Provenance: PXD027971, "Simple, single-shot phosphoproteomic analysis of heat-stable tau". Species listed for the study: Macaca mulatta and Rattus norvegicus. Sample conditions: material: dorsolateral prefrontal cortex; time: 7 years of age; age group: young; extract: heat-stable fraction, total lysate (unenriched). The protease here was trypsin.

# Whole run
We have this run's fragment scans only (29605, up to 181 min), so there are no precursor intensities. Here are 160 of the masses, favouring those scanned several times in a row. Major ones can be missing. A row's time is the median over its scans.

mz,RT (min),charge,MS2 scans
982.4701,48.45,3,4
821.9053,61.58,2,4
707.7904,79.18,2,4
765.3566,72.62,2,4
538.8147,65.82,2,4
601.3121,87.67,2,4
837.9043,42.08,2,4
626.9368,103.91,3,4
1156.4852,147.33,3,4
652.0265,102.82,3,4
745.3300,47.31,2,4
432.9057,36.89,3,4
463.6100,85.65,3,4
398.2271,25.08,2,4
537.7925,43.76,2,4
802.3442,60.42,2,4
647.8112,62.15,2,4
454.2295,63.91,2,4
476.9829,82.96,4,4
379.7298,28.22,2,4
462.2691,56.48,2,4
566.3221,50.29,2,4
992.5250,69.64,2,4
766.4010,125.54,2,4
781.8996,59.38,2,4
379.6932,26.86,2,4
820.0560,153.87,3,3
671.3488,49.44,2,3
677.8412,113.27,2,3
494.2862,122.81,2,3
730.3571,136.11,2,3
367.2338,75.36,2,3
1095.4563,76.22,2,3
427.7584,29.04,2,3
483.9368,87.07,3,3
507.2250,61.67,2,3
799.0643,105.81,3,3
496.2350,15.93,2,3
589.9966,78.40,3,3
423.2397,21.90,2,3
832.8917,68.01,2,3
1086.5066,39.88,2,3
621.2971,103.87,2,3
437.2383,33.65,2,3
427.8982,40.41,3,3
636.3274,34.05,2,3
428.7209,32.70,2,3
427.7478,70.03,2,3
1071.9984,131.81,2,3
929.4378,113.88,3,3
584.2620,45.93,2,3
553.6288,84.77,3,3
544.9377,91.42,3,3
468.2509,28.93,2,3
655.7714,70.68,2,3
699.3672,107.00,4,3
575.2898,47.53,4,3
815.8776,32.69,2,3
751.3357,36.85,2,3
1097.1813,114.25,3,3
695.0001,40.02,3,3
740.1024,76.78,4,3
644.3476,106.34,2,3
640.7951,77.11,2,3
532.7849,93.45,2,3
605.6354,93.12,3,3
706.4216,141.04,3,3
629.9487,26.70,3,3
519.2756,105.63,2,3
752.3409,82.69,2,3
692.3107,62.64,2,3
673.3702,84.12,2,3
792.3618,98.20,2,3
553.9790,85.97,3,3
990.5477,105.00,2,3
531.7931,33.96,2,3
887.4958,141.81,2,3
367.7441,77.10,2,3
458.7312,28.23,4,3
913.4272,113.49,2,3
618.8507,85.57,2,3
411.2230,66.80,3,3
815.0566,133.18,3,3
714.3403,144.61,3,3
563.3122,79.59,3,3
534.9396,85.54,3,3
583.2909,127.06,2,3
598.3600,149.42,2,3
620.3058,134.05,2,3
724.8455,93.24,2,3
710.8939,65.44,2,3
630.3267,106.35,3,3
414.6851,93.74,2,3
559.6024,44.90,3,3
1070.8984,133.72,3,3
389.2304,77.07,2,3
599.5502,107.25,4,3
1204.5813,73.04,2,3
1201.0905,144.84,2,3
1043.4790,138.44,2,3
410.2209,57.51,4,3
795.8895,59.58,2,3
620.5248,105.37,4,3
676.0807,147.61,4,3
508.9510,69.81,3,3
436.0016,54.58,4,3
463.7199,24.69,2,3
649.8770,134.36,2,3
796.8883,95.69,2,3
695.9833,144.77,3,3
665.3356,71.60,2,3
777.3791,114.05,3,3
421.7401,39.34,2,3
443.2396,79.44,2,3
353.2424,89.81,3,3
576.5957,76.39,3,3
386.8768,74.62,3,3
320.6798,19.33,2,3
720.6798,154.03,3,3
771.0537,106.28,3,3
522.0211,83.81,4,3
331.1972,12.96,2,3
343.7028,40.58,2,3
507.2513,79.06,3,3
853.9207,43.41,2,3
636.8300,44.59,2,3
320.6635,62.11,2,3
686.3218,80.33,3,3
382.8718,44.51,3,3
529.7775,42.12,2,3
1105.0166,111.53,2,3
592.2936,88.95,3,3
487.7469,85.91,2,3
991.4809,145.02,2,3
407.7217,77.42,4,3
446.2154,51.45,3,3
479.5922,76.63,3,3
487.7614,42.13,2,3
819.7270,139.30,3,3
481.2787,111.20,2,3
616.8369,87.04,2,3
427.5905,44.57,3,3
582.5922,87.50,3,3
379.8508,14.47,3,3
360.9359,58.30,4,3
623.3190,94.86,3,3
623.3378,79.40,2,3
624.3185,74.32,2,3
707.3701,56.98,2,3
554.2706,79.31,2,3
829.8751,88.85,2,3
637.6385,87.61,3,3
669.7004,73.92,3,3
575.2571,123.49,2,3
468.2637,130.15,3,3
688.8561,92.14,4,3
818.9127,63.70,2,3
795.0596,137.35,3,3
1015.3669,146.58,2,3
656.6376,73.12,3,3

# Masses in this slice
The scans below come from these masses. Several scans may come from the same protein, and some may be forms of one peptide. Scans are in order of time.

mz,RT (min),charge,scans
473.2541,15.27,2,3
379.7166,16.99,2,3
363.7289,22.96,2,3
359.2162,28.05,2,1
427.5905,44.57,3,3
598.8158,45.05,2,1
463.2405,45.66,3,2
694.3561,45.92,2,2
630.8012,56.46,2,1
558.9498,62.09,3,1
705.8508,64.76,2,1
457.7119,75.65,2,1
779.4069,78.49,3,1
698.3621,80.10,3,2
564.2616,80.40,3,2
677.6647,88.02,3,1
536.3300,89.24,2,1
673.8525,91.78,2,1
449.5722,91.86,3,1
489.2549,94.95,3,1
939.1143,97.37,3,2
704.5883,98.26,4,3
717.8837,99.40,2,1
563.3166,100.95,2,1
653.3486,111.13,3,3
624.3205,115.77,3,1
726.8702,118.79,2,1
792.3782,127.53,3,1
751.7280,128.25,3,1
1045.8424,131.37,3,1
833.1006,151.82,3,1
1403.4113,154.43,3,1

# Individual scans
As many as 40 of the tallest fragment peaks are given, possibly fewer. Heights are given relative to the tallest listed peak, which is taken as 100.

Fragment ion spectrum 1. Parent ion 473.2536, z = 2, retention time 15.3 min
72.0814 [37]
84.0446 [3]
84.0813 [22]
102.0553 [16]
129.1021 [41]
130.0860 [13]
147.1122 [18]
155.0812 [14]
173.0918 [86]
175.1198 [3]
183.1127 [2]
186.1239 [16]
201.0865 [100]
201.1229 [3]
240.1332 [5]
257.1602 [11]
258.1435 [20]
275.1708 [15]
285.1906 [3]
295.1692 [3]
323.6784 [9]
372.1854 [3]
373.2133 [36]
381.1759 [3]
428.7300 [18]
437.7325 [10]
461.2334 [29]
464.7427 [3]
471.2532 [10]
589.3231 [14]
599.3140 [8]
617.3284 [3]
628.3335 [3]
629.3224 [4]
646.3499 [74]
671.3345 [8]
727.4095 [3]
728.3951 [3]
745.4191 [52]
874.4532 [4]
Proposed peptide: AEVGKGEQK (prob. 0.99)
Protein: Neurofilament medium polypeptide (NEFM, F6XT64)
Fragment assignments:
m/z 201.09: b2
m/z 173.09: a2
m/z 646.35: y6
m/z 745.42: y7
m/z 129.10: y1-H2O
m/z 72.08: V immonium
m/z 373.21: y7^2
m/z 461.23: y4
m/z 84.08: K-NH3 immonium
m/z 258.14: y2-NH3
m/z 428.73: y8-H2O^2
m/z 147.11: y1
m/z 186.12: GK internal
m/z 102.06: E immonium
m/z 275.17: y2
m/z 589.32: y5
m/z 130.09: y1-NH3
m/z 257.16: y2-H2O
m/z 437.73: y8^2
m/z 323.68: y6^2
m/z 671.33: b7
m/z 629.32: y6-NH3
m/z 874.45: y8
m/z 84.04: E-H2O immonium
m/z 285.19: VGK internal
m/z 728.40: y7-NH3
m/z 727.41: y7-H2O
m/z 372.19: GKGE internal
m/z 628.33: y6-H2O
m/z 464.74: precursor-NH3^2
m/z 295.17: y5^2

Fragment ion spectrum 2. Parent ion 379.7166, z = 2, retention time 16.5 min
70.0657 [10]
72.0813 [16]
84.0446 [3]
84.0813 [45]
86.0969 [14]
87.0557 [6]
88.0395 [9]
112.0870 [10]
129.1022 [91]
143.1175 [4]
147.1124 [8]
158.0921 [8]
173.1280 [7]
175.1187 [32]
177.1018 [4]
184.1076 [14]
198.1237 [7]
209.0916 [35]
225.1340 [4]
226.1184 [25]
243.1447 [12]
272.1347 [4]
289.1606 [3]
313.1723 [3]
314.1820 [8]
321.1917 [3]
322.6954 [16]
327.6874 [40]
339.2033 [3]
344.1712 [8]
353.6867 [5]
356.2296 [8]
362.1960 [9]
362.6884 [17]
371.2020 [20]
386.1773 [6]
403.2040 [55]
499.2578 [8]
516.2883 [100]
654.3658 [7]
Proposed peptide: KAGVGGGGR (prob. 0.55)
Protein: protein-tyrosine-phosphatase (Ptpn3, A0ABK0L0K4, Rattus norvegicus), if the peptide is right
Fragment assignments:
m/z 403.20: y5
m/z 84.08: K-NH3 immonium
m/z 175.12: y1
m/z 371.20: precursor-NH3^2
m/z 72.08: V immonium
m/z 112.09: R-NH3 immonium
m/z 356.23: b4
m/z 158.09: y1-NH3
m/z 198.12: b5-H2O^2
m/z 386.18: y5-NH3
m/z 272.13: y3-NH3
m/z 289.16: y3
m/z 339.20: b4-NH3

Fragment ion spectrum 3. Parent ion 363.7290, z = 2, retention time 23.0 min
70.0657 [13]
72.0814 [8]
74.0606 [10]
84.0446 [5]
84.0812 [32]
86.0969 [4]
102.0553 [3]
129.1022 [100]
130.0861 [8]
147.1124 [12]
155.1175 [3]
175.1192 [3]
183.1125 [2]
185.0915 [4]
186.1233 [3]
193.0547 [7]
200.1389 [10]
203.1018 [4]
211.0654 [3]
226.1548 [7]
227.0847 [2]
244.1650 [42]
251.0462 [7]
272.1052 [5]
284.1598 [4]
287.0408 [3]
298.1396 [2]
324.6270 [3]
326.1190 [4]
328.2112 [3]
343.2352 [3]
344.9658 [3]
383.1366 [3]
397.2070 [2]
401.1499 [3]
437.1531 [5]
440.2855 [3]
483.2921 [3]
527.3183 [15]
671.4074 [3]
Proposed peptide: AKSPVPK (prob. 0.99)
Protein: Neurofilament medium polypeptide (NEFM, F6XT64)
Fragment assignments:
m/z 129.10: y1-H2O
m/z 244.17: y2
m/z 84.08: K-NH3 immonium
m/z 527.32: y5
m/z 70.07: P immonium
m/z 147.11: y1
m/z 200.14: b2
m/z 130.09: y1-NH3
m/z 72.08: V immonium
m/z 226.15: y2-H2O
m/z 284.16: SPV internal
m/z 328.21: y6^2
m/z 440.29: y4
m/z 483.29: b5
m/z 343.24: y3
m/z 183.11: b2-NH3

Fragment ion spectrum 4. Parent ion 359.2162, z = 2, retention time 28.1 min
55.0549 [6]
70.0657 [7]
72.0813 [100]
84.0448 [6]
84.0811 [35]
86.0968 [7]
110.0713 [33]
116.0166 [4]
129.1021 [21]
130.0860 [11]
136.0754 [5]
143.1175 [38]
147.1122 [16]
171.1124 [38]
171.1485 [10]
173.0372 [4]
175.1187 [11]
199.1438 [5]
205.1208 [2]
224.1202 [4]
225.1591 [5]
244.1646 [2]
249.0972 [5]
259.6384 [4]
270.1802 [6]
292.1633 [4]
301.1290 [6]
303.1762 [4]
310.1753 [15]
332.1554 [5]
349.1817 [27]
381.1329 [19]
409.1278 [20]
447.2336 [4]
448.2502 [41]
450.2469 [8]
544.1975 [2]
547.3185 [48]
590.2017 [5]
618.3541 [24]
Proposed peptide: VAVVSSR (prob. 0.99)
Protein: BolA-like protein 1 (BOLA1, F7FGU2)
Fragment assignments:
m/z 72.08: V immonium
m/z 547.32: y5
m/z 448.25: y4
m/z 171.11: b2
m/z 143.12: a2
m/z 349.18: y3
m/z 618.35: y6
m/z 175.12: y1
m/z 171.15: VV-CO internal
m/z 270.18: b3
m/z 332.16: y3-NH3
m/z 199.14: VV internal

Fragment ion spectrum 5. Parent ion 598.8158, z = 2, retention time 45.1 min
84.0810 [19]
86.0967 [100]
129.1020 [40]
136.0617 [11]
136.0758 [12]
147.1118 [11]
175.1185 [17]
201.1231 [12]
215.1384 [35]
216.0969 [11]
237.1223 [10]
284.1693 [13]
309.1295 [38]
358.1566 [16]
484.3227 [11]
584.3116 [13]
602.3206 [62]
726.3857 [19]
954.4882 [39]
Proposed peptide: IEDLSQQVHK (prob. 0.99)
Protein: NAC alpha domain containing (NACAD, A0A1D5RG26)
Fragment assignments:
m/z 86.10: L/I immonium
m/z 129.10: y1-H2O
m/z 954.49: y8
m/z 215.14: a2
m/z 726.39: y6
m/z 84.08: K-NH3 immonium
m/z 358.16: b3
m/z 284.17: y2
m/z 201.12: LS internal
m/z 216.10: SQ internal
m/z 147.11: y1

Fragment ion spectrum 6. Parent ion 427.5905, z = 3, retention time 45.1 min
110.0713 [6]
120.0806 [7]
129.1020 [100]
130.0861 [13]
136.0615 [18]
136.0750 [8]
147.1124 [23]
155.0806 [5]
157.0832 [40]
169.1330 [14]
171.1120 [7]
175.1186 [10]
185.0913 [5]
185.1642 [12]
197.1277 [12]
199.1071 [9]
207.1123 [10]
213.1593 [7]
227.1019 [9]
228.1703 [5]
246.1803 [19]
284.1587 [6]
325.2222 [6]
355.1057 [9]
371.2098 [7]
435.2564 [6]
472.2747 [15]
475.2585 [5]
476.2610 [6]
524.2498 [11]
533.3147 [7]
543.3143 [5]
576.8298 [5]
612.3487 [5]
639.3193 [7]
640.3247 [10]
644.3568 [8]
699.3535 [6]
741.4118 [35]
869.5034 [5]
Proposed peptide: KSPVKPTAPEVK (prob. 0.99)
Protein: Neurofilament medium polypeptide (NEFM, F6XT64)
Fragment assignments:
m/z 129.10: y1-H2O
m/z 741.41: y7
m/z 147.11: y1
m/z 246.18: y2
m/z 472.27: y4
m/z 130.09: y1-NH3
m/z 199.11: b2-NH3
m/z 644.36: y6
m/z 533.31: y10^2
m/z 371.21: y7^2
m/z 284.16: SPV internal
m/z 325.22: PVK internal
m/z 435.26: y8^2
m/z 228.17: y2-H2O
m/z 543.31: y5
m/z 869.50: y8
m/z 576.83: y11^2

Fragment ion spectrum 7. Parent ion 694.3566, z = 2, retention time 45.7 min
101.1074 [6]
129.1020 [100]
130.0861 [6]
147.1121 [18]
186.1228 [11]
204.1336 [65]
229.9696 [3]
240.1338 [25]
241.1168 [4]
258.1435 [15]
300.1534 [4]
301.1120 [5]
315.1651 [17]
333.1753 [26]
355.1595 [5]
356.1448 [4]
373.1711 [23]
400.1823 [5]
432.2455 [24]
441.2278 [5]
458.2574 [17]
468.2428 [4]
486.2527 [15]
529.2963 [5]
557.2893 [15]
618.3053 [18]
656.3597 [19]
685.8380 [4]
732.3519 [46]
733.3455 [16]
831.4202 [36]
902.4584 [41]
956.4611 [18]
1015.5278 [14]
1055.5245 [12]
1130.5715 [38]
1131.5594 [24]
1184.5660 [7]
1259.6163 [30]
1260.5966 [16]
Proposed peptide: KEDIAVNGEVEGK (prob. 0.99)
Protein: Neurofilament medium polypeptide (NEFM, F6XT64)
Fragment assignments:
m/z 129.10: y1-H2O
m/z 204.13: y2
m/z 732.35: y7
m/z 902.46: y9
m/z 1130.57: y11
m/z 831.42: y8
m/z 1259.62: y12
m/z 333.18: y3
m/z 240.13: b2-H2O
m/z 432.25: y4
m/z 373.17: b3
m/z 656.36: b6
m/z 956.46: b9
m/z 147.11: y1
m/z 618.31: y6
m/z 458.26: a4
m/z 315.17: y3-H2O
m/z 258.14: b2
m/z 557.29: b5
m/z 486.25: b4
m/z 1015.53: y10
m/z 1055.52: b10
m/z 186.12: y2-H2O
m/z 1184.57: b11
m/z 130.09: y1-NH3
m/z 101.11: a1
m/z 355.16: b3-H2O
m/z 400.18: VNGE internal
m/z 301.11: NGE internal
m/z 529.30: a5
m/z 685.84: precursor-NH3^2
m/z 356.14: b3-NH3
m/z 468.24: b4-H2O
m/z 300.15: DIA internal
m/z 241.12: b2-NH3

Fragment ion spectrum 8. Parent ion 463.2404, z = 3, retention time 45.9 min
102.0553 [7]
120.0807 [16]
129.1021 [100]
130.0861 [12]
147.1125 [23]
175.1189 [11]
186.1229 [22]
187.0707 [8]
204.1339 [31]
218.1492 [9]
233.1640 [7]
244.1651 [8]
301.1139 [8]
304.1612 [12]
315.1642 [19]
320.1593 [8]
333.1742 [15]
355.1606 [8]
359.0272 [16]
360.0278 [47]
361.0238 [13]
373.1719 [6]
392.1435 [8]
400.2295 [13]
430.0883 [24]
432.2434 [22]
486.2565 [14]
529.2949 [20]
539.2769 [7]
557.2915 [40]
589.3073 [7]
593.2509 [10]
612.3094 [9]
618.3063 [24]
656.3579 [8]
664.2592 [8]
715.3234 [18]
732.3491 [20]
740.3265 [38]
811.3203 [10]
Same neutral mass as scan 7, at another charge and at about the same time. Shared peaks include scan 7's b5, b6, y1, y2, y3, y4, y6 and y7.
Proposed peptide: KEDIAVNGEVEGK (prob. 0.99)
Protein: Neurofilament medium polypeptide (NEFM, F6XT64)
Fragment assignments:
m/z 129.10: y1-H2O
m/z 557.29: b5
m/z 204.13: y2
m/z 618.31: y6
m/z 147.11: y1
m/z 186.12: y2-H2O
m/z 432.24: y4
m/z 732.35: y7
m/z 529.29: a5
m/z 315.16: y3-H2O
m/z 715.32: y7-NH3
m/z 333.17: y3
m/z 486.26: b4
m/z 130.09: y1-NH3
m/z 355.16: b3-H2O
m/z 656.36: b6
m/z 301.11: NGE internal
m/z 539.28: b5-H2O
m/z 102.06: E immonium
m/z 373.17: b3

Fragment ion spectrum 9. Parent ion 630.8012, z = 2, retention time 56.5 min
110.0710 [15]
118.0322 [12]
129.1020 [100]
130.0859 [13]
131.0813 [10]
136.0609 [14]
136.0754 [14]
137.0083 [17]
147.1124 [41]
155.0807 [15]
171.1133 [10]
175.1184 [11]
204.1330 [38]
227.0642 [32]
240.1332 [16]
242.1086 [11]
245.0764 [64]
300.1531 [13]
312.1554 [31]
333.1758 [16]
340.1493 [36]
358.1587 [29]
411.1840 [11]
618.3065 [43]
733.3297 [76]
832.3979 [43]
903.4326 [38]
Against scan 7, the neutral mass is about 127.11 Da lighter. Recurring here: scan 7's y1, y2, y3 and y6.
Proposed peptide: EDIAVN[+0.9840]GEVEGK (prob. 0.99)
Protein: Neurofilament medium polypeptide (NEFM, F6XT64)
Fragment assignments:
m/z 129.10: y1-H2O
m/z 733.33: y7
m/z 245.08: b2
m/z 618.31: y6
m/z 832.40: y8
m/z 147.11: y1
m/z 903.43: y9
m/z 204.13: y2
m/z 340.15: b3-H2O
m/z 227.06: b2-H2O
m/z 358.16: b3
m/z 333.18: y3
m/z 300.15: DIA internal
m/z 130.09: y1-NH3
m/z 411.18: b4-H2O
m/z 171.11: AV internal

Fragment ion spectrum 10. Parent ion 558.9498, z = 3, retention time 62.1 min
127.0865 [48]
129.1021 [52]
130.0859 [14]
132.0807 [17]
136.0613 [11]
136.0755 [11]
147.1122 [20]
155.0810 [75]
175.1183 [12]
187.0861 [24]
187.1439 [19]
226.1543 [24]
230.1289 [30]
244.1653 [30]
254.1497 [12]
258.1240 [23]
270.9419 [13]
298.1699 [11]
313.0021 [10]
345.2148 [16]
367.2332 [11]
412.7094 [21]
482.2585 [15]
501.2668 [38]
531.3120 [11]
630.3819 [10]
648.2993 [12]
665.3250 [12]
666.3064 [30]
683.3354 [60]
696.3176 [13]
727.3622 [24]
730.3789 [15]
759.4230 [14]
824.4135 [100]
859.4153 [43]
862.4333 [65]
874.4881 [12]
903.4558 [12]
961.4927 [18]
Proposed peptide: PGLVDSNPAPPEPQEK (prob. 0.99)
Protein: Cytochrome c oxidase copper chaperone COX17 (EGK_11328, G7MKE6)
Fragment assignments:
m/z 824.41: y7
m/z 155.08: b2
m/z 683.34: b7
m/z 129.10: y1-H2O
m/z 127.09: a2
m/z 501.27: y4
m/z 666.31: b7-NH3
m/z 727.36: y6
m/z 412.71: y7^2
m/z 147.11: y1
m/z 482.26: b5
m/z 130.09: y1-NH3
m/z 665.33: b7-H2O
m/z 367.23: b4

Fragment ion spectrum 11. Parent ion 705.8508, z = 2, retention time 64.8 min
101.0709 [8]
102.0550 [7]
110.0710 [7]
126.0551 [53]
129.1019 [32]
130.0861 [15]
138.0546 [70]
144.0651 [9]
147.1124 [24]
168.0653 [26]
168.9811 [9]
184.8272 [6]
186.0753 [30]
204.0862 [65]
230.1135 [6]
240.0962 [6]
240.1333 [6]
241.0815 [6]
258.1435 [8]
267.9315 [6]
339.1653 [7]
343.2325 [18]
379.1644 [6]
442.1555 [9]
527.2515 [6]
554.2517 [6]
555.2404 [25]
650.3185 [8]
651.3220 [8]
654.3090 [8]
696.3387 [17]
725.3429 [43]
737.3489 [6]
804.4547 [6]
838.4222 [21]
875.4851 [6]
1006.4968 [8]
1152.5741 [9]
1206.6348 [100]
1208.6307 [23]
Proposed peptide: QESNLIASYQEK via the M+1 peak (prob. 0.99)
Protein: Protein prune homolog 2 (PRUNE2, A0A1D5QMC1)
Fragment assignments:
m/z 725.34: y6
m/z 129.10: y1-H2O
m/z 555.24: b5-NH3
m/z 147.11: y1
m/z 838.42: y7
m/z 696.34: precursor-H2O^2
m/z 130.09: y1-NH3
m/z 442.16: b4-NH3
m/z 1152.57: y10
m/z 654.31: y5
m/z 1006.50: b9
m/z 101.07: a1
m/z 258.14: y2-H2O
m/z 102.06: E immonium
m/z 241.08: b2-NH3
m/z 554.25: b5-H2O
m/z 240.10: b2-H2O
m/z 230.11: a2

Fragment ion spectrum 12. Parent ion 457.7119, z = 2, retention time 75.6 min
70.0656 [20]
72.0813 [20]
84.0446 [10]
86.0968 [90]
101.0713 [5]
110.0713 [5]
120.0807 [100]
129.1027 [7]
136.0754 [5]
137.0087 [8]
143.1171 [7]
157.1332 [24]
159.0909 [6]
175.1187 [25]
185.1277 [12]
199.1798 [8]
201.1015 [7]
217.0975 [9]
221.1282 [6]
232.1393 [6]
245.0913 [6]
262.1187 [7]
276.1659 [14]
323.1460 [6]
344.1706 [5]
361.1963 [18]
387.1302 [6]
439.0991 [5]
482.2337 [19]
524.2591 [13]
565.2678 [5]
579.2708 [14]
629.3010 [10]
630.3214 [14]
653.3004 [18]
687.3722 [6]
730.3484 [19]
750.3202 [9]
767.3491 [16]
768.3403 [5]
Proposed peptide: no confident match

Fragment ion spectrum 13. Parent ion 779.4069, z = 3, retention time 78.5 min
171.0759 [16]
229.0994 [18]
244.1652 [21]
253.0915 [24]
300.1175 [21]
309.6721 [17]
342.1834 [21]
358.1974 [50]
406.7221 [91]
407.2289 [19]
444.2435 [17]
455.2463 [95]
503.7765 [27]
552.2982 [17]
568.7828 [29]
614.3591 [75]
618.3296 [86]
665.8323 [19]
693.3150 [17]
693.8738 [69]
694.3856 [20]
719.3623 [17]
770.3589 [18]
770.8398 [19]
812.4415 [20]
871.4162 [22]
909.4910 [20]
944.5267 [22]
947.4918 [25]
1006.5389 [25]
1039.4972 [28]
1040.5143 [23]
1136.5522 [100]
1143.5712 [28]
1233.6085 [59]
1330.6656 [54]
Proposed peptide: SRVFQPPPPPPPPAPSGDAPAEK (prob. 0.90)
Protein: Protein phosphatase 1 regulatory subunit 9B (PPP1R9B, F7G993)
Fragment assignments:
m/z 1136.55: y12
m/z 455.25: b8^2
m/z 406.72: b7^2
m/z 618.33: b5
m/z 1233.61: y13
m/z 1330.67: y14
m/z 358.20: b6^2
m/z 568.78: y12^2
m/z 1039.50: y11
m/z 503.78: b9^2
m/z 1006.54: b9
m/z 871.42: y9
m/z 909.49: b8
m/z 812.44: b7
m/z 665.83: y14^2
m/z 444.24: y4
m/z 309.67: b5^2
m/z 552.30: b10^2

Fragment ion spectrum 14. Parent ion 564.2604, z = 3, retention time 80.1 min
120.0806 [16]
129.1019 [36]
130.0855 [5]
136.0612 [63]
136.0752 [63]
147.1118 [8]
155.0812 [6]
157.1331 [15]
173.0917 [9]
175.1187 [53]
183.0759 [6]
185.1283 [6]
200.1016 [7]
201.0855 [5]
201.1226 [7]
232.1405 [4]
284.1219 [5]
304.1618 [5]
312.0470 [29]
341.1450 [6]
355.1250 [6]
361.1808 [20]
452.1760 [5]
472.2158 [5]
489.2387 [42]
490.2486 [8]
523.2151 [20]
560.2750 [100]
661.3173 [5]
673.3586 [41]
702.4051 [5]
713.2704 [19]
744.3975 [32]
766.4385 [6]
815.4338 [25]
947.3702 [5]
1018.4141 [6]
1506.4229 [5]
Proposed peptide: unidentified

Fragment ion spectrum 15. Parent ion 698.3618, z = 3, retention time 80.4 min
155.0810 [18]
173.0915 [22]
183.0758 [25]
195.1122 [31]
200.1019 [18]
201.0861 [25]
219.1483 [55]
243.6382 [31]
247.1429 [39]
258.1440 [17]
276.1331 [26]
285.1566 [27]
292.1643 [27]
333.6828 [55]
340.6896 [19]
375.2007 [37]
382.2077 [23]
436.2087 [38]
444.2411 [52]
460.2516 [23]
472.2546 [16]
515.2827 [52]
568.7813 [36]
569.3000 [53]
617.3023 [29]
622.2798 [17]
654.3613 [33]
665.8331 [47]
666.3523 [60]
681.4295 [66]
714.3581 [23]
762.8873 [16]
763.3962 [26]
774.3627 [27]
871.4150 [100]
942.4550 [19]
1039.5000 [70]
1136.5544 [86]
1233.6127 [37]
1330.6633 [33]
Against scan 13, the neutral mass is about 243.14 Da lighter. Shared peaks include scan 13's y4, y9, y11, y12, y12^2, y13, y14 and y14^2. Moved by the same mass: that scan's b5 to 375.20 (b3 here), b7 to 569.30 (b5 here), b8 to 666.35 (b6 here).
Proposed peptide: VFQPPPPPPPPAPSGDAPAEK (prob. 0.99)
Protein: Protein phosphatase 1 regulatory subunit 9B (PPP1R9B, F7G993)
Fragment assignments:
m/z 871.42: y9
m/z 1136.55: y12
m/z 1039.50: y11
m/z 666.35: b6
m/z 219.15: a2
m/z 569.30: b5
m/z 515.28: y5
m/z 444.24: y4
m/z 665.83: y14^2
m/z 247.14: b2
m/z 436.21: y9^2
m/z 375.20: b3
m/z 1233.61: y13
m/z 568.78: y12^2
m/z 1330.66: y14
m/z 195.11: PP internal
m/z 617.30: y13^2
m/z 292.16: PPP internal
m/z 774.36: y8
m/z 276.13: FQ internal
m/z 183.08: AE-H2O internal
m/z 201.09: AE internal
m/z 714.36: y15^2
m/z 460.25: PPPPA internal
m/z 173.09: AE-CO internal
m/z 942.46: y10
m/z 258.14: y5^2
m/z 762.89: y16^2
m/z 472.25: b4

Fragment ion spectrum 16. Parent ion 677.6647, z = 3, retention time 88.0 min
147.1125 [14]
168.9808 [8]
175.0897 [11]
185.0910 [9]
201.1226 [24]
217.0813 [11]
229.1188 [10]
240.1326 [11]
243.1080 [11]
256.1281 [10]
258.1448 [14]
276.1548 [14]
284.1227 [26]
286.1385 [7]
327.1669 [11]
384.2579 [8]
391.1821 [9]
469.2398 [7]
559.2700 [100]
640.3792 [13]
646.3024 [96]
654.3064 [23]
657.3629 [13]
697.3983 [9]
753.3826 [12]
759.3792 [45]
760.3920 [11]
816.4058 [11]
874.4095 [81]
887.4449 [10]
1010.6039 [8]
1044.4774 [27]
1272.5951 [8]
Proposed peptide: EEEKGVVTN[+0.9840]GLDLSPADEK (prob. 0.90)
Protein: Neurofilament medium polypeptide (NEFM, F6XT64)
Fragment assignments:
m/z 559.27: y5
m/z 646.30: y6
m/z 874.41: y8
m/z 759.38: y7
m/z 1044.48: b10
m/z 284.12: PAD internal
m/z 201.12: VT internal
m/z 654.31: b6-H2O
m/z 276.15: y2
m/z 258.14: y2-H2O
m/z 147.11: y1
m/z 753.38: b7-H2O
m/z 217.08: TN[+0.9840] internal
m/z 229.12: LD internal
m/z 256.13: SPA internal
m/z 185.09: SP internal
m/z 391.18: y3
m/z 1272.60: b12
m/z 384.26: KGVV internal
m/z 286.14: N[+0.9840]GL internal

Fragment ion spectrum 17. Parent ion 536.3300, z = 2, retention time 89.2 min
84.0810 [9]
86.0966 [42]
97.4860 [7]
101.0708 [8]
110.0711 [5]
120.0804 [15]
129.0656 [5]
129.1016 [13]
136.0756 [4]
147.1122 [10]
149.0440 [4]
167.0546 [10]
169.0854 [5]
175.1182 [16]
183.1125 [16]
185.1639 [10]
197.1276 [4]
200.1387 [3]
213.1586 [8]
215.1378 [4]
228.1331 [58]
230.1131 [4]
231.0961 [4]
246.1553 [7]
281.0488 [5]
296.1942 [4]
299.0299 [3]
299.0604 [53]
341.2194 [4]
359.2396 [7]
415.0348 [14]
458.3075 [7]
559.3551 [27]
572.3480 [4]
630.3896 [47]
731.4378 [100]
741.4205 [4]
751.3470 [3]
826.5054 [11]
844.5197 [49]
Proposed peptide: GAVLTATVLAR (prob. 0.99)
Protein: Intercellular adhesion molecule 5 (ICAM5, F6TPB6)
Fragment assignments:
m/z 731.44: y7
m/z 228.13: b3
m/z 844.52: y8
m/z 630.39: y6
m/z 86.10: L/I immonium
m/z 559.36: y5
m/z 175.12: y1
m/z 826.51: b9
m/z 185.16: VL-CO internal
m/z 213.16: VL internal
m/z 101.07: a2
m/z 246.16: y2
m/z 359.24: y3
m/z 458.31: y4
m/z 129.07: b2
m/z 215.14: LT internal
m/z 341.22: b4
m/z 197.13: LT-H2O internal
m/z 200.14: a3

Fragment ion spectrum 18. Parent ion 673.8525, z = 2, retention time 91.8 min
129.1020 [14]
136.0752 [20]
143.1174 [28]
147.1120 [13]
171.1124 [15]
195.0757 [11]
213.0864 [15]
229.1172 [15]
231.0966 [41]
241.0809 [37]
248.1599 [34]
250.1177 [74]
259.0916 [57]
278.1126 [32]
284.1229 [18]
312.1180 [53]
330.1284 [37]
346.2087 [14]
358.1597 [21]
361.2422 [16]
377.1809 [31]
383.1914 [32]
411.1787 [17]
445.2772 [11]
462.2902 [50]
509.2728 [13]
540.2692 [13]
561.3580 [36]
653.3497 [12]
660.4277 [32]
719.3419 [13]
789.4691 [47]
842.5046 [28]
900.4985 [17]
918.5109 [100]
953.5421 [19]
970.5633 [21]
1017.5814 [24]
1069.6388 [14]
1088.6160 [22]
Proposed peptide: EEAVEEVVTITK (prob. 0.90)
Protein: Neurofilament medium polypeptide (NEFM, F6XT64)
Fragment assignments:
m/z 918.51: y8
m/z 259.09: b2
m/z 312.12: b3-H2O
m/z 462.29: y4
m/z 789.47: y7
m/z 231.10: a2
m/z 241.08: b2-H2O
m/z 330.13: b3
m/z 561.36: y5
m/z 248.16: y2
m/z 660.43: y6
m/z 143.12: AV-CO internal
m/z 1017.58: y9
m/z 1088.62: y10
m/z 358.16: VEE internal
m/z 900.50: y8-H2O
m/z 361.24: y3
m/z 229.12: VE internal
m/z 171.11: AV internal
m/z 129.10: y1-H2O
m/z 147.11: y1
Another precursor seems to contribute: NYVQGINLVQAK (2+), giving b2 278.11, y3 346.21, b3 377.18, y4 445.28, y8 842.50, y9 970.56, y10 1069.64

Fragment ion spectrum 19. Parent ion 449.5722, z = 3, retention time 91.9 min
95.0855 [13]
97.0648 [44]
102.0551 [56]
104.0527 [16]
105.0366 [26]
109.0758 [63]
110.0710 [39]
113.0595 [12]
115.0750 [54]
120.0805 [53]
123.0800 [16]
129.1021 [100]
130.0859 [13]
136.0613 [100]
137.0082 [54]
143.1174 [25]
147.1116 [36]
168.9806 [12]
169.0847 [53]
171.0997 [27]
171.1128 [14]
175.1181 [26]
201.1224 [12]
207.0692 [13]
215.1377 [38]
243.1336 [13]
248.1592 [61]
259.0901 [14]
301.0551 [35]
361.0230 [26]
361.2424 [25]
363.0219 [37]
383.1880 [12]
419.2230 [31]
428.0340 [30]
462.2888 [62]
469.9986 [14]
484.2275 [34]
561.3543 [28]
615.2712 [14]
The same neutral mass as scan 18, in a different charge state and at about the same time. Recurring here: scan 18's b2, y1, y2, y3, y4 and y5.
Proposed peptide: EEAVEEVVTITK (prob. 0.99)
Protein: Neurofilament medium polypeptide (NEFM, F6XT64)
Fragment assignments:
m/z 129.10: y1-H2O
m/z 462.29: y4
m/z 248.16: y2
m/z 102.06: a1
m/z 147.11: y1
m/z 561.35: y5
m/z 361.24: y3
m/z 259.09: b2
m/z 130.09: y1-NH3

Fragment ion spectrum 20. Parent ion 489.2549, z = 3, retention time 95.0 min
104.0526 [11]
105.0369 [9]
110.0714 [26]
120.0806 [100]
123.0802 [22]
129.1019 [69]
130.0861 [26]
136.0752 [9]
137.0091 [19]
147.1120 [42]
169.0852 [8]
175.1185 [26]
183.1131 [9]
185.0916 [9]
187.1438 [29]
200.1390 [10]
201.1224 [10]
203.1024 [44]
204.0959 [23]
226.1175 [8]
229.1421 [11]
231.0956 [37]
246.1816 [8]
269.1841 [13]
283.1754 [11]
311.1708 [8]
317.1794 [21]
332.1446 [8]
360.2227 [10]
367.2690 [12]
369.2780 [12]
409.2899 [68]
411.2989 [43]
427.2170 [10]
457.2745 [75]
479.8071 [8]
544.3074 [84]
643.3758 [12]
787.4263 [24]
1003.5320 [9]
Proposed peptide: TETISFGSVSPGGVK (prob. 0.99)
Protein: Erythrocyte membrane protein band 4.1 like 3 (EPB41L3, A0A5F7ZP96)
Fragment assignments:
m/z 120.08: F immonium
m/z 544.31: y6
m/z 457.27: y5
m/z 129.10: y1-H2O
m/z 203.10: a2
m/z 147.11: y1
m/z 231.10: b2
m/z 130.09: y1-NH3
m/z 787.43: y9
m/z 643.38: y7
m/z 229.14: y5^2
m/z 360.22: y4
m/z 427.22: b4-H2O
m/z 201.12: IS internal
m/z 185.09: SP internal
m/z 183.11: IS-H2O internal
m/z 332.14: b3
m/z 311.17: PGGV internal
m/z 246.18: y2

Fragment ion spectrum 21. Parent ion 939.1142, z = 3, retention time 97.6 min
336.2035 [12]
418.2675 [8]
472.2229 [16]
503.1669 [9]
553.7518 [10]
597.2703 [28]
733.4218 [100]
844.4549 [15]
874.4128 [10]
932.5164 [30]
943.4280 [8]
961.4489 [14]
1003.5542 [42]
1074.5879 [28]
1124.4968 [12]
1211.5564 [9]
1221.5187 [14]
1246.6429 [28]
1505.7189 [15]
Proposed peptide: HVVHASGDASYSVGDSGDAAAQPAFTGIK (prob. 0.90)
Protein: Erythrocyte membrane protein band 4.1 like 3 (EPB41L3, A0A5F7ZP96)
Fragment assignments:
m/z 733.42: y7
m/z 1003.55: y10
m/z 932.52: y9
m/z 1246.64: y13
m/z 597.27: b12-H2O^2
m/z 1074.59: y11
m/z 472.22: b10-H2O^2
m/z 844.45: y8-NH3
m/z 1505.72: y16
m/z 961.45: b10
m/z 1124.50: b11
m/z 336.20: b3
m/z 874.41: b9
m/z 553.75: b11-H2O^2
m/z 1211.56: b12
m/z 943.43: b10-H2O
m/z 418.27: y4

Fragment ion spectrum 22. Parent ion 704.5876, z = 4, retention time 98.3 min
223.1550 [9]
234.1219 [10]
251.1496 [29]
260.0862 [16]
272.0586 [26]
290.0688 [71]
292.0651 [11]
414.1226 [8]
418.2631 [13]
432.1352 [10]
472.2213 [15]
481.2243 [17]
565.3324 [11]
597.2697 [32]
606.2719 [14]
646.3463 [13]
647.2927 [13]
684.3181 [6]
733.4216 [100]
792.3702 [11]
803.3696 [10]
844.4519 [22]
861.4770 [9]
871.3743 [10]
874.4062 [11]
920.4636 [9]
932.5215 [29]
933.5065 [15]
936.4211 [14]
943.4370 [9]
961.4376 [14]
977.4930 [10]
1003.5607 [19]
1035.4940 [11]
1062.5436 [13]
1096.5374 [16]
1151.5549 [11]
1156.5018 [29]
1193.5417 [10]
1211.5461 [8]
The same neutral mass as scan 21, at another charge. Recurring here: that scan's b9, b10, b12, y4, y7, y9 and y10.
Proposed peptide: HVVHASGDASYSVGDSGDAAAQPAFTGIK (prob. 0.90)
Protein: Erythrocyte membrane protein band 4.1 like 3 (EPB41L3, A0A5F7ZP96)
Fragment assignments:
m/z 733.42: y7
m/z 597.27: b12-H2O^2
m/z 932.52: y9
m/z 844.45: y8-NH3
m/z 1003.56: y10
m/z 481.22: b10^2
m/z 260.09: SGD internal
m/z 472.22: b10-H2O^2
m/z 961.44: b10
m/z 606.27: b12^2
m/z 418.26: y4
m/z 565.33: y5
m/z 874.41: b9
m/z 803.37: b8
m/z 1193.54: b12-H2O
m/z 871.37: b18^2
m/z 861.48: y8
m/z 943.44: b10-H2O
m/z 1211.55: b12
m/z 684.32: b14^2

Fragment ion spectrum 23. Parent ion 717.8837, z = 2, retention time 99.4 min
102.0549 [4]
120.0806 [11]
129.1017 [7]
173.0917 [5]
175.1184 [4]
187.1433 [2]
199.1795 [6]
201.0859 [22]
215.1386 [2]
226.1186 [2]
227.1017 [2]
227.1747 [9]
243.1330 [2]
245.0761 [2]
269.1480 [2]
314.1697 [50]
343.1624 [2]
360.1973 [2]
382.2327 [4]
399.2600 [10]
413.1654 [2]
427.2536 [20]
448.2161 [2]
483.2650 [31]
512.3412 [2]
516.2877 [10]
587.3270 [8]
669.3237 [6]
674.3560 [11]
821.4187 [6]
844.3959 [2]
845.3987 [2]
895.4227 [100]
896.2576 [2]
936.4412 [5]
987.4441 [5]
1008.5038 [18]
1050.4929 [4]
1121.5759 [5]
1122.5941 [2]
Proposed peptide: AELLLPEADGPGPR (prob. 0.99)
Protein: NAC alpha domain containing (NACAD, A0A1D5RG26)
Fragment assignments:
m/z 895.42: y9
m/z 314.17: b3
m/z 483.27: y5
m/z 201.09: b2
m/z 427.25: b4
m/z 1008.50: y10
m/z 399.26: a4
m/z 227.17: LL internal
m/z 199.18: LL-CO internal
m/z 669.32: y7
m/z 173.09: a2
m/z 102.05: E immonium
m/z 175.12: y1
m/z 243.13: EL internal
m/z 227.10: PE internal
m/z 448.22: y9^2
m/z 215.14: EL-CO internal
m/z 413.17: PEAD internal

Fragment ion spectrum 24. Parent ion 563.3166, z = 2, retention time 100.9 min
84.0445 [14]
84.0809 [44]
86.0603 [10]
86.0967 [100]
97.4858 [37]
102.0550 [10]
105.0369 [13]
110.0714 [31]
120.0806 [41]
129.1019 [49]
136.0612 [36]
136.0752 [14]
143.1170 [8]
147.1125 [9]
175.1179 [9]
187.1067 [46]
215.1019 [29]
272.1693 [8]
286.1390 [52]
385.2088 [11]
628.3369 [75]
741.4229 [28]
Proposed peptide: DVAVLPGLEGR (prob. 0.99)
Protein: Erythrocyte membrane protein band 4.1 like 3 (EPB41L3, A0A5F7ZP96)
Fragment assignments:
m/z 86.10: L/I immonium
m/z 628.34: y6
m/z 286.14: b3
m/z 187.11: a2
m/z 215.10: b2
m/z 741.42: y7
m/z 84.04: E-H2O immonium
m/z 385.21: b4
m/z 102.06: E immonium
m/z 175.12: y1

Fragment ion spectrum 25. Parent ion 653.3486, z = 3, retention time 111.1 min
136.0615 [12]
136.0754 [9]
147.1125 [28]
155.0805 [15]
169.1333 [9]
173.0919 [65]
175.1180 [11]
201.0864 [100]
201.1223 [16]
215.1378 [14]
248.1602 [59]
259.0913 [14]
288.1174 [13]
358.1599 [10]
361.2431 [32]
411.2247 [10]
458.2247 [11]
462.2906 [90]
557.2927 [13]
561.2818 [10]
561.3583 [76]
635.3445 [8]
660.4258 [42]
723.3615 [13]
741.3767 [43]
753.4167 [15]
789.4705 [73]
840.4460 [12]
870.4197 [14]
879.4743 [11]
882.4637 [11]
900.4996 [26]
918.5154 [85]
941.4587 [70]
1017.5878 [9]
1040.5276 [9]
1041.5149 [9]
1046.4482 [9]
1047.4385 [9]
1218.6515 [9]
Compared with scan 19, this peptide measures about 611.33 Da heavier. The peaks in common include that scan's y1, y2, y3, y4 and y5. Shifted by that mass: that scan's b2 to 870.42 (b8 here).
Proposed peptide: AESPVKEEAVEEVVTITK (prob. 0.99)
Protein: Neurofilament medium polypeptide (NEFM, F6XT64)
Fragment assignments:
m/z 201.09: b2
m/z 462.29: y4
m/z 918.52: y8
m/z 561.36: y5
m/z 789.47: y7
m/z 941.46: b9
m/z 173.09: a2
m/z 248.16: y2
m/z 741.38: b7
m/z 660.43: y6
m/z 361.24: y3
m/z 147.11: y1
m/z 900.50: y8-H2O
m/z 201.12: VT internal
m/z 870.42: b8
m/z 259.09: EE internal
m/z 215.14: TI internal
m/z 288.12: b3
m/z 723.36: b7-H2O
m/z 458.22: KEEA internal
m/z 879.47: y16^2
m/z 358.16: VEE internal
m/z 1017.59: y9
m/z 1040.53: b10

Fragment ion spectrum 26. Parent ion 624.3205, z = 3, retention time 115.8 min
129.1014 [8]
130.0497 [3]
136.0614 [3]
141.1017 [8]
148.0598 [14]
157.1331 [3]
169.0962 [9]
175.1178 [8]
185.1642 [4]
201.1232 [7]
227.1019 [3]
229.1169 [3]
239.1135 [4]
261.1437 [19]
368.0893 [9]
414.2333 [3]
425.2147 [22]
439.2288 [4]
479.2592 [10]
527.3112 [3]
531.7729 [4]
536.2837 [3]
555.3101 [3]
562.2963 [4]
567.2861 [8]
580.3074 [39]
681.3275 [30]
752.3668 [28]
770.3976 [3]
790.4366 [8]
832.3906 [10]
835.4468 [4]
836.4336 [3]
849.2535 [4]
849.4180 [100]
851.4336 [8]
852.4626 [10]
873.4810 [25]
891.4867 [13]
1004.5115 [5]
Proposed peptide: DLIHTPLTMPANQYTR (prob. 0.99)
Protein: GPRIN family member 3 (GPRIN3, A0A5F7ZUZ2)
Fragment assignments:
m/z 849.42: y7
m/z 580.31: b5
m/z 681.33: y5
m/z 752.37: y6
m/z 873.48: b8-H2O
m/z 425.21: y7^2
m/z 891.49: b8
m/z 479.26: b4
m/z 832.39: y7-NH3
m/z 169.10: PA internal
m/z 790.44: b7
m/z 141.10: PA-CO internal
m/z 175.12: y1
m/z 567.29: y4
m/z 201.12: a2
m/z 1004.51: b9-H2O
m/z 562.30: b5-H2O
m/z 439.23: y3
m/z 239.11: HT internal
m/z 229.12: b2

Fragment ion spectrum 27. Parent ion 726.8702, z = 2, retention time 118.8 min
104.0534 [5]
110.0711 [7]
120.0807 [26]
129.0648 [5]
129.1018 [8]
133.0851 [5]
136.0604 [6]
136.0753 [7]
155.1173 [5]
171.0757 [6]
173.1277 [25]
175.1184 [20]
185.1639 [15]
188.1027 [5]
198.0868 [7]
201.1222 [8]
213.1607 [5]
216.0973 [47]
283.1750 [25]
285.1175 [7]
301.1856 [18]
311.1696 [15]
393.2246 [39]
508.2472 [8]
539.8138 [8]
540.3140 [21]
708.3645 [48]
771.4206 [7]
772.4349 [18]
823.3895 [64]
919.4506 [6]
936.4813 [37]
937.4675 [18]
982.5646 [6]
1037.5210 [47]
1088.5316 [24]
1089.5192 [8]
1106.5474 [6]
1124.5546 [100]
Proposed peptide: AGSISTLDSLDFAR (prob. 0.99)
Protein: RAB11 binding and LisH domain, coiled-coil and HEAT repeat containing (RELCH, F6WEL3)
Fragment assignments:
m/z 1124.55: y10
m/z 823.39: y7
m/z 708.36: y6
m/z 216.10: b3
m/z 1037.52: y9
m/z 393.22: y3
m/z 936.48: y8
m/z 120.08: F immonium
m/z 173.13: SI-CO internal
m/z 175.12: y1
m/z 311.17: b4-H2O
m/z 508.25: y4
m/z 201.12: SI internal
m/z 198.09: b3-H2O
m/z 1106.55: y10-H2O
m/z 919.45: y8-NH3
m/z 188.10: a3
m/z 129.06: b2

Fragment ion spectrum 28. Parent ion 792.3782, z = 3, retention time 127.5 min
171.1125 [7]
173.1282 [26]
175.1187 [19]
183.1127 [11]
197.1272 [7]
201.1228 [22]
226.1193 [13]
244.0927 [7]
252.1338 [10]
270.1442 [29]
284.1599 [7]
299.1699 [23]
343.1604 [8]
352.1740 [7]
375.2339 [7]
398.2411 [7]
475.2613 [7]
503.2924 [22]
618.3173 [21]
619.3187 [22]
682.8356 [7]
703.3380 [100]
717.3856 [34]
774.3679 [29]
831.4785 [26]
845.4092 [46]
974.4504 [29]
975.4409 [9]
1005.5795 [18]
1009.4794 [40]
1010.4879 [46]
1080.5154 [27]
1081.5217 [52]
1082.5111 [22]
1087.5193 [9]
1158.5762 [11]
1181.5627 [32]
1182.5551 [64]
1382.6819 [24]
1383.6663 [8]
Proposed peptide: GLQVQEGTMSWALEAAPQTSDR (prob. 0.90)
Protein: NAC alpha domain containing (NACAD, A0A1D5RG26)
Fragment assignments:
m/z 703.34: y6
m/z 845.41: y8
m/z 974.45: y9
m/z 774.37: y7
m/z 299.17: b3
m/z 175.12: y1
m/z 1158.58: y11
m/z 1087.52: y10
m/z 1383.67: b13-H2O
m/z 343.16: y6-H2O^2
m/z 398.24: b4
m/z 352.17: y6^2
m/z 171.11: b2

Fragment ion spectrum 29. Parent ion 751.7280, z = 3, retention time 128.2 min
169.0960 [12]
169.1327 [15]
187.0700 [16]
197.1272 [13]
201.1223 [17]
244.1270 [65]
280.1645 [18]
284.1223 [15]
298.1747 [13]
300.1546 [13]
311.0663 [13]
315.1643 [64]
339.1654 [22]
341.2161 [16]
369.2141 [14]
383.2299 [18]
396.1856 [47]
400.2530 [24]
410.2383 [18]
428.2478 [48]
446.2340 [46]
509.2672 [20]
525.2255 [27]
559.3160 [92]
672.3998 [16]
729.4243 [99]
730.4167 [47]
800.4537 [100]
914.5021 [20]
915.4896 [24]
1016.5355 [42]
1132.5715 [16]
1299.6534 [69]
Proposed peptide: SGVALPVTAGTPADSEAGLLEAAR (prob. 0.90)
Protein: Phosphoinositide phospholipase C (PLCL1, H9ERR5)
Fragment assignments:
m/z 800.45: y8
m/z 729.42: y7
m/z 559.32: y5
m/z 1299.65: y13
m/z 244.13: b3
m/z 315.16: b4
m/z 428.25: b5
m/z 446.23: y4
m/z 1016.54: y10
m/z 400.25: a5
m/z 410.24: b5-H2O
m/z 280.16: y5^2
m/z 201.12: VT internal
m/z 341.22: GVAL internal
m/z 187.07: AD internal
m/z 672.40: y6
m/z 284.12: PAD internal
m/z 169.13: PV-CO internal
m/z 369.21: PVTA internal
m/z 197.13: PV internal
m/z 298.17: PVT internal
m/z 169.10: PA internal

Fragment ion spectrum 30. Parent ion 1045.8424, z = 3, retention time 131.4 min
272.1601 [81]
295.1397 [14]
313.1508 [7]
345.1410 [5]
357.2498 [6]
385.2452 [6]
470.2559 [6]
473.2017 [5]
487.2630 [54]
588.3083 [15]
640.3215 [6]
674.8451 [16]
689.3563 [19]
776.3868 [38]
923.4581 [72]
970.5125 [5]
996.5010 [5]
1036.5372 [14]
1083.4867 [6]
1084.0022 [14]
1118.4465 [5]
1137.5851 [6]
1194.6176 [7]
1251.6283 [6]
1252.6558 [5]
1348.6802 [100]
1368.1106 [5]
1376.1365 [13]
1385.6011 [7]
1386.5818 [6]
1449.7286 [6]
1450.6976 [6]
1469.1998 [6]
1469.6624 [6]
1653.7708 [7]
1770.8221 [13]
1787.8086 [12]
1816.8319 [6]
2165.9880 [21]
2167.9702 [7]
Proposed peptide: TVAISDAAQLPHDYCTTPGGTLFSTTPGGTR (prob. 0.99)
Protein: Eukaryotic translation initiation factor 4E-binding protein 2 (EIF4EBP2, F7FDD1)
Fragment assignments:
m/z 1348.68: y14
m/z 272.16: b3
m/z 923.46: y9
m/z 487.26: y5
m/z 776.39: y8
m/z 2165.99: y21
m/z 689.36: y7
m/z 674.85: y14^2
m/z 588.31: y6
m/z 1036.54: y10
m/z 1376.14: y27^2
m/z 1787.81: b17
m/z 1653.77: y17
m/z 313.15: TPGG internal
m/z 1194.62: y12
m/z 357.25: a4
m/z 1137.59: y11
m/z 1449.73: y15
m/z 1816.83: y18
m/z 1251.63: y13
m/z 1083.49: y21^2
m/z 640.32: b7-H2O
m/z 385.25: b4
m/z 345.14: SDAA internal
m/z 970.51: b10

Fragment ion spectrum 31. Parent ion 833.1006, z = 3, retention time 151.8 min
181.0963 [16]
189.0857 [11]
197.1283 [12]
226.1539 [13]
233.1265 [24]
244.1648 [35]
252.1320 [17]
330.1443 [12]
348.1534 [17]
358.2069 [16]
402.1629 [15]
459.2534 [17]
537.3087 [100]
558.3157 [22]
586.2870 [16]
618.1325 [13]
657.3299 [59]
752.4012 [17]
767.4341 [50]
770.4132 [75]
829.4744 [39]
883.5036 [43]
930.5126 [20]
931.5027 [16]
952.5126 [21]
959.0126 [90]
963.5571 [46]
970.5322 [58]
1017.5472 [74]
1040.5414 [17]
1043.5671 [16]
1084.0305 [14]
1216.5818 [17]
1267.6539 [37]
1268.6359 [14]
Proposed peptide: HYTIAALLSPYSYSTTAVVTNPK (prob. 0.99)
Protein: Transthyretin (TTR, A0A5F8AU90)
Fragment assignments:
m/z 770.41: b7
m/z 1017.55: y10
m/z 657.33: b6
m/z 970.53: b9
m/z 883.50: b8
m/z 829.47: y8
m/z 1267.65: y12
m/z 244.16: y2
m/z 558.32: y5
m/z 952.51: b9-H2O
m/z 930.51: y9
m/z 459.25: y4
m/z 752.40: b7-H2O
m/z 348.15: SPY internal
m/z 358.21: y3
m/z 586.29: b5
m/z 226.15: y2-H2O
m/z 330.14: SPY-H2O internal
m/z 189.09: ST internal

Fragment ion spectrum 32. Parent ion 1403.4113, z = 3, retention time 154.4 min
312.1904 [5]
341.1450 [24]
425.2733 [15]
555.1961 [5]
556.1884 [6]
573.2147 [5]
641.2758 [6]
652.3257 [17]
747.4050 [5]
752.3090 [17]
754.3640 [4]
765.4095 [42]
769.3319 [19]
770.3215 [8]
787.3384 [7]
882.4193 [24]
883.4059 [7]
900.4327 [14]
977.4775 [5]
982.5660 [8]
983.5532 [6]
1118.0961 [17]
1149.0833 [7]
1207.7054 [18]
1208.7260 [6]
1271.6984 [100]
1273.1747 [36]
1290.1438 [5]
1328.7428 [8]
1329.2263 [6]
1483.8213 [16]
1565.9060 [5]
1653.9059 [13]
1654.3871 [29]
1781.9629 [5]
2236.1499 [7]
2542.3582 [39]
Proposed peptide: QAEEDLTLPQDPTIIPPLPLQDTDLSSAPKPVAAATTVPR via the M+2 peak (prob. 0.85)
Protein: NAC alpha domain containing (NACAD, A0A1D5RG26)
Fragment assignments:
m/z 1271.70: y25^2
m/z 2542.36: y25
m/z 882.42: b8-H2O
m/z 341.15: PQD internal
m/z 769.33: b7-H2O
m/z 1207.71: y12
m/z 1118.10: y22^2
m/z 652.33: PQDPTI internal
m/z 1483.82: y29^2
m/z 425.27: LTLP internal
m/z 900.43: b8
m/z 1653.91: y32^2
m/z 982.57: y10
m/z 770.32: b7-NH3
m/z 883.41: b8-NH3
m/z 787.34: b7
m/z 556.19: b5-NH3
m/z 312.19: TLP internal
m/z 1781.96: y18
m/z 573.21: b5
m/z 1565.91: y16
m/z 555.20: b5-H2O

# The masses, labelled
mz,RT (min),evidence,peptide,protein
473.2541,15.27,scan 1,AEVGKGEQK,NEFM
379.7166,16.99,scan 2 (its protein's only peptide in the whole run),KAGVGGGGR (uncertain),"Ptpn3, if the peptide is right (rests on one peptide)"
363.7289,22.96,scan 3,AKSPVPK,NEFM
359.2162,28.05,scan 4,VAVVSSR,BOLA1
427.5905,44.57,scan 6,KSPVKPTAPEVK,NEFM
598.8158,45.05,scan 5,IEDLSQQVHK,NACAD
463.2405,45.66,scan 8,KEDIAVNGEVEGK,NEFM
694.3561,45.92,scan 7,KEDIAVNGEVEGK,NEFM
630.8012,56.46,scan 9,EDIAVN[+0.9840]GEVEGK,NEFM
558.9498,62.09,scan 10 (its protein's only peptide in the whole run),PGLVDSNPAPPEPQEK,Cytochrome c oxidase copper chaperone COX17 (G7MKE6) (rests on one peptide)
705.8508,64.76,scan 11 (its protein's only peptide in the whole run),QESNLIASYQEK via the M+1 peak,PRUNE2 (rests on one peptide)
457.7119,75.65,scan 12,unlabelled,-
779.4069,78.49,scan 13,SRVFQPPPPPPPPAPSGDAPAEK,PPP1R9B
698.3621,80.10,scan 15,VFQPPPPPPPPAPSGDAPAEK,PPP1R9B
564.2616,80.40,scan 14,unlabelled,-
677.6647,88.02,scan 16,EEEKGVVTN[+0.9840]GLDLSPADEK,NEFM
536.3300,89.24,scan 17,GAVLTATVLAR,ICAM5
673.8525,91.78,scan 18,EEAVEEVVTITK,NEFM
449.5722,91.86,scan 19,EEAVEEVVTITK,NEFM
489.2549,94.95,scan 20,TETISFGSVSPGGVK,EPB41L3
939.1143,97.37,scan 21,HVVHASGDASYSVGDSGDAAAQPAFTGIK,EPB41L3
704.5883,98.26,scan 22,HVVHASGDASYSVGDSGDAAAQPAFTGIK,EPB41L3
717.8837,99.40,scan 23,AELLLPEADGPGPR,NACAD
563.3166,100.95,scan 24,DVAVLPGLEGR,EPB41L3
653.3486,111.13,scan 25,AESPVKEEAVEEVVTITK,NEFM
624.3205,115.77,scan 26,DLIHTPLTMPANQYTR,GPRIN3
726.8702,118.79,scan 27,AGSISTLDSLDFAR,RELCH
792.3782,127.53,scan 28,GLQVQEGTMSWALEAAPQTSDR,NACAD
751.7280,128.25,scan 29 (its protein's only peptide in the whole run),SGVALPVTAGTPADSEAGLLEAAR,PLCL1 (rests on one peptide)
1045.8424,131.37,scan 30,TVAISDAAQLPHDYCTTPGGTLFSTTPGGTR,EIF4EBP2
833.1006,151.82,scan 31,HYTIAALLSPYSYSTTAVVTNPK,TTR
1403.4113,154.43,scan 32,QAEEDLTLPQDPTIIPPLPLQDTDLSSAPKPVAAATTVPR via the M+2 peak,NACAD

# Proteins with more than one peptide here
- Scans 1, 3, 6, 7, 8, 9, 16, 18, 19 and 25: 8 peptides of Neurofilament medium polypeptide (NEFM, F6XT64). These scans cover residues 511-522, 616-622, 697-705, 737-754, 800-812 and 827-845 of its 919 residues.
- Scans 5, 23, 28 and 32: 4 peptides of NAC alpha domain containing (NACAD, A0A1D5RG26). These scans cover residues 8-21, 432-453, 708-747 and 1530-1539 of its 1623 residues.
- Scans 13 and 15: 2 peptides of Protein phosphatase 1 regulatory subunit 9B (PPP1R9B, F7G993). These scans cover residues 248-270 of its 818 residues.
- Scans 20, 21, 22 and 24: 3 peptides of Erythrocyte membrane protein band 4.1 like 3 (EPB41L3, A0A5F7ZP96). These scans cover residues 1184-1194, 1327-1355 and 1418-1432 of its 1552 residues.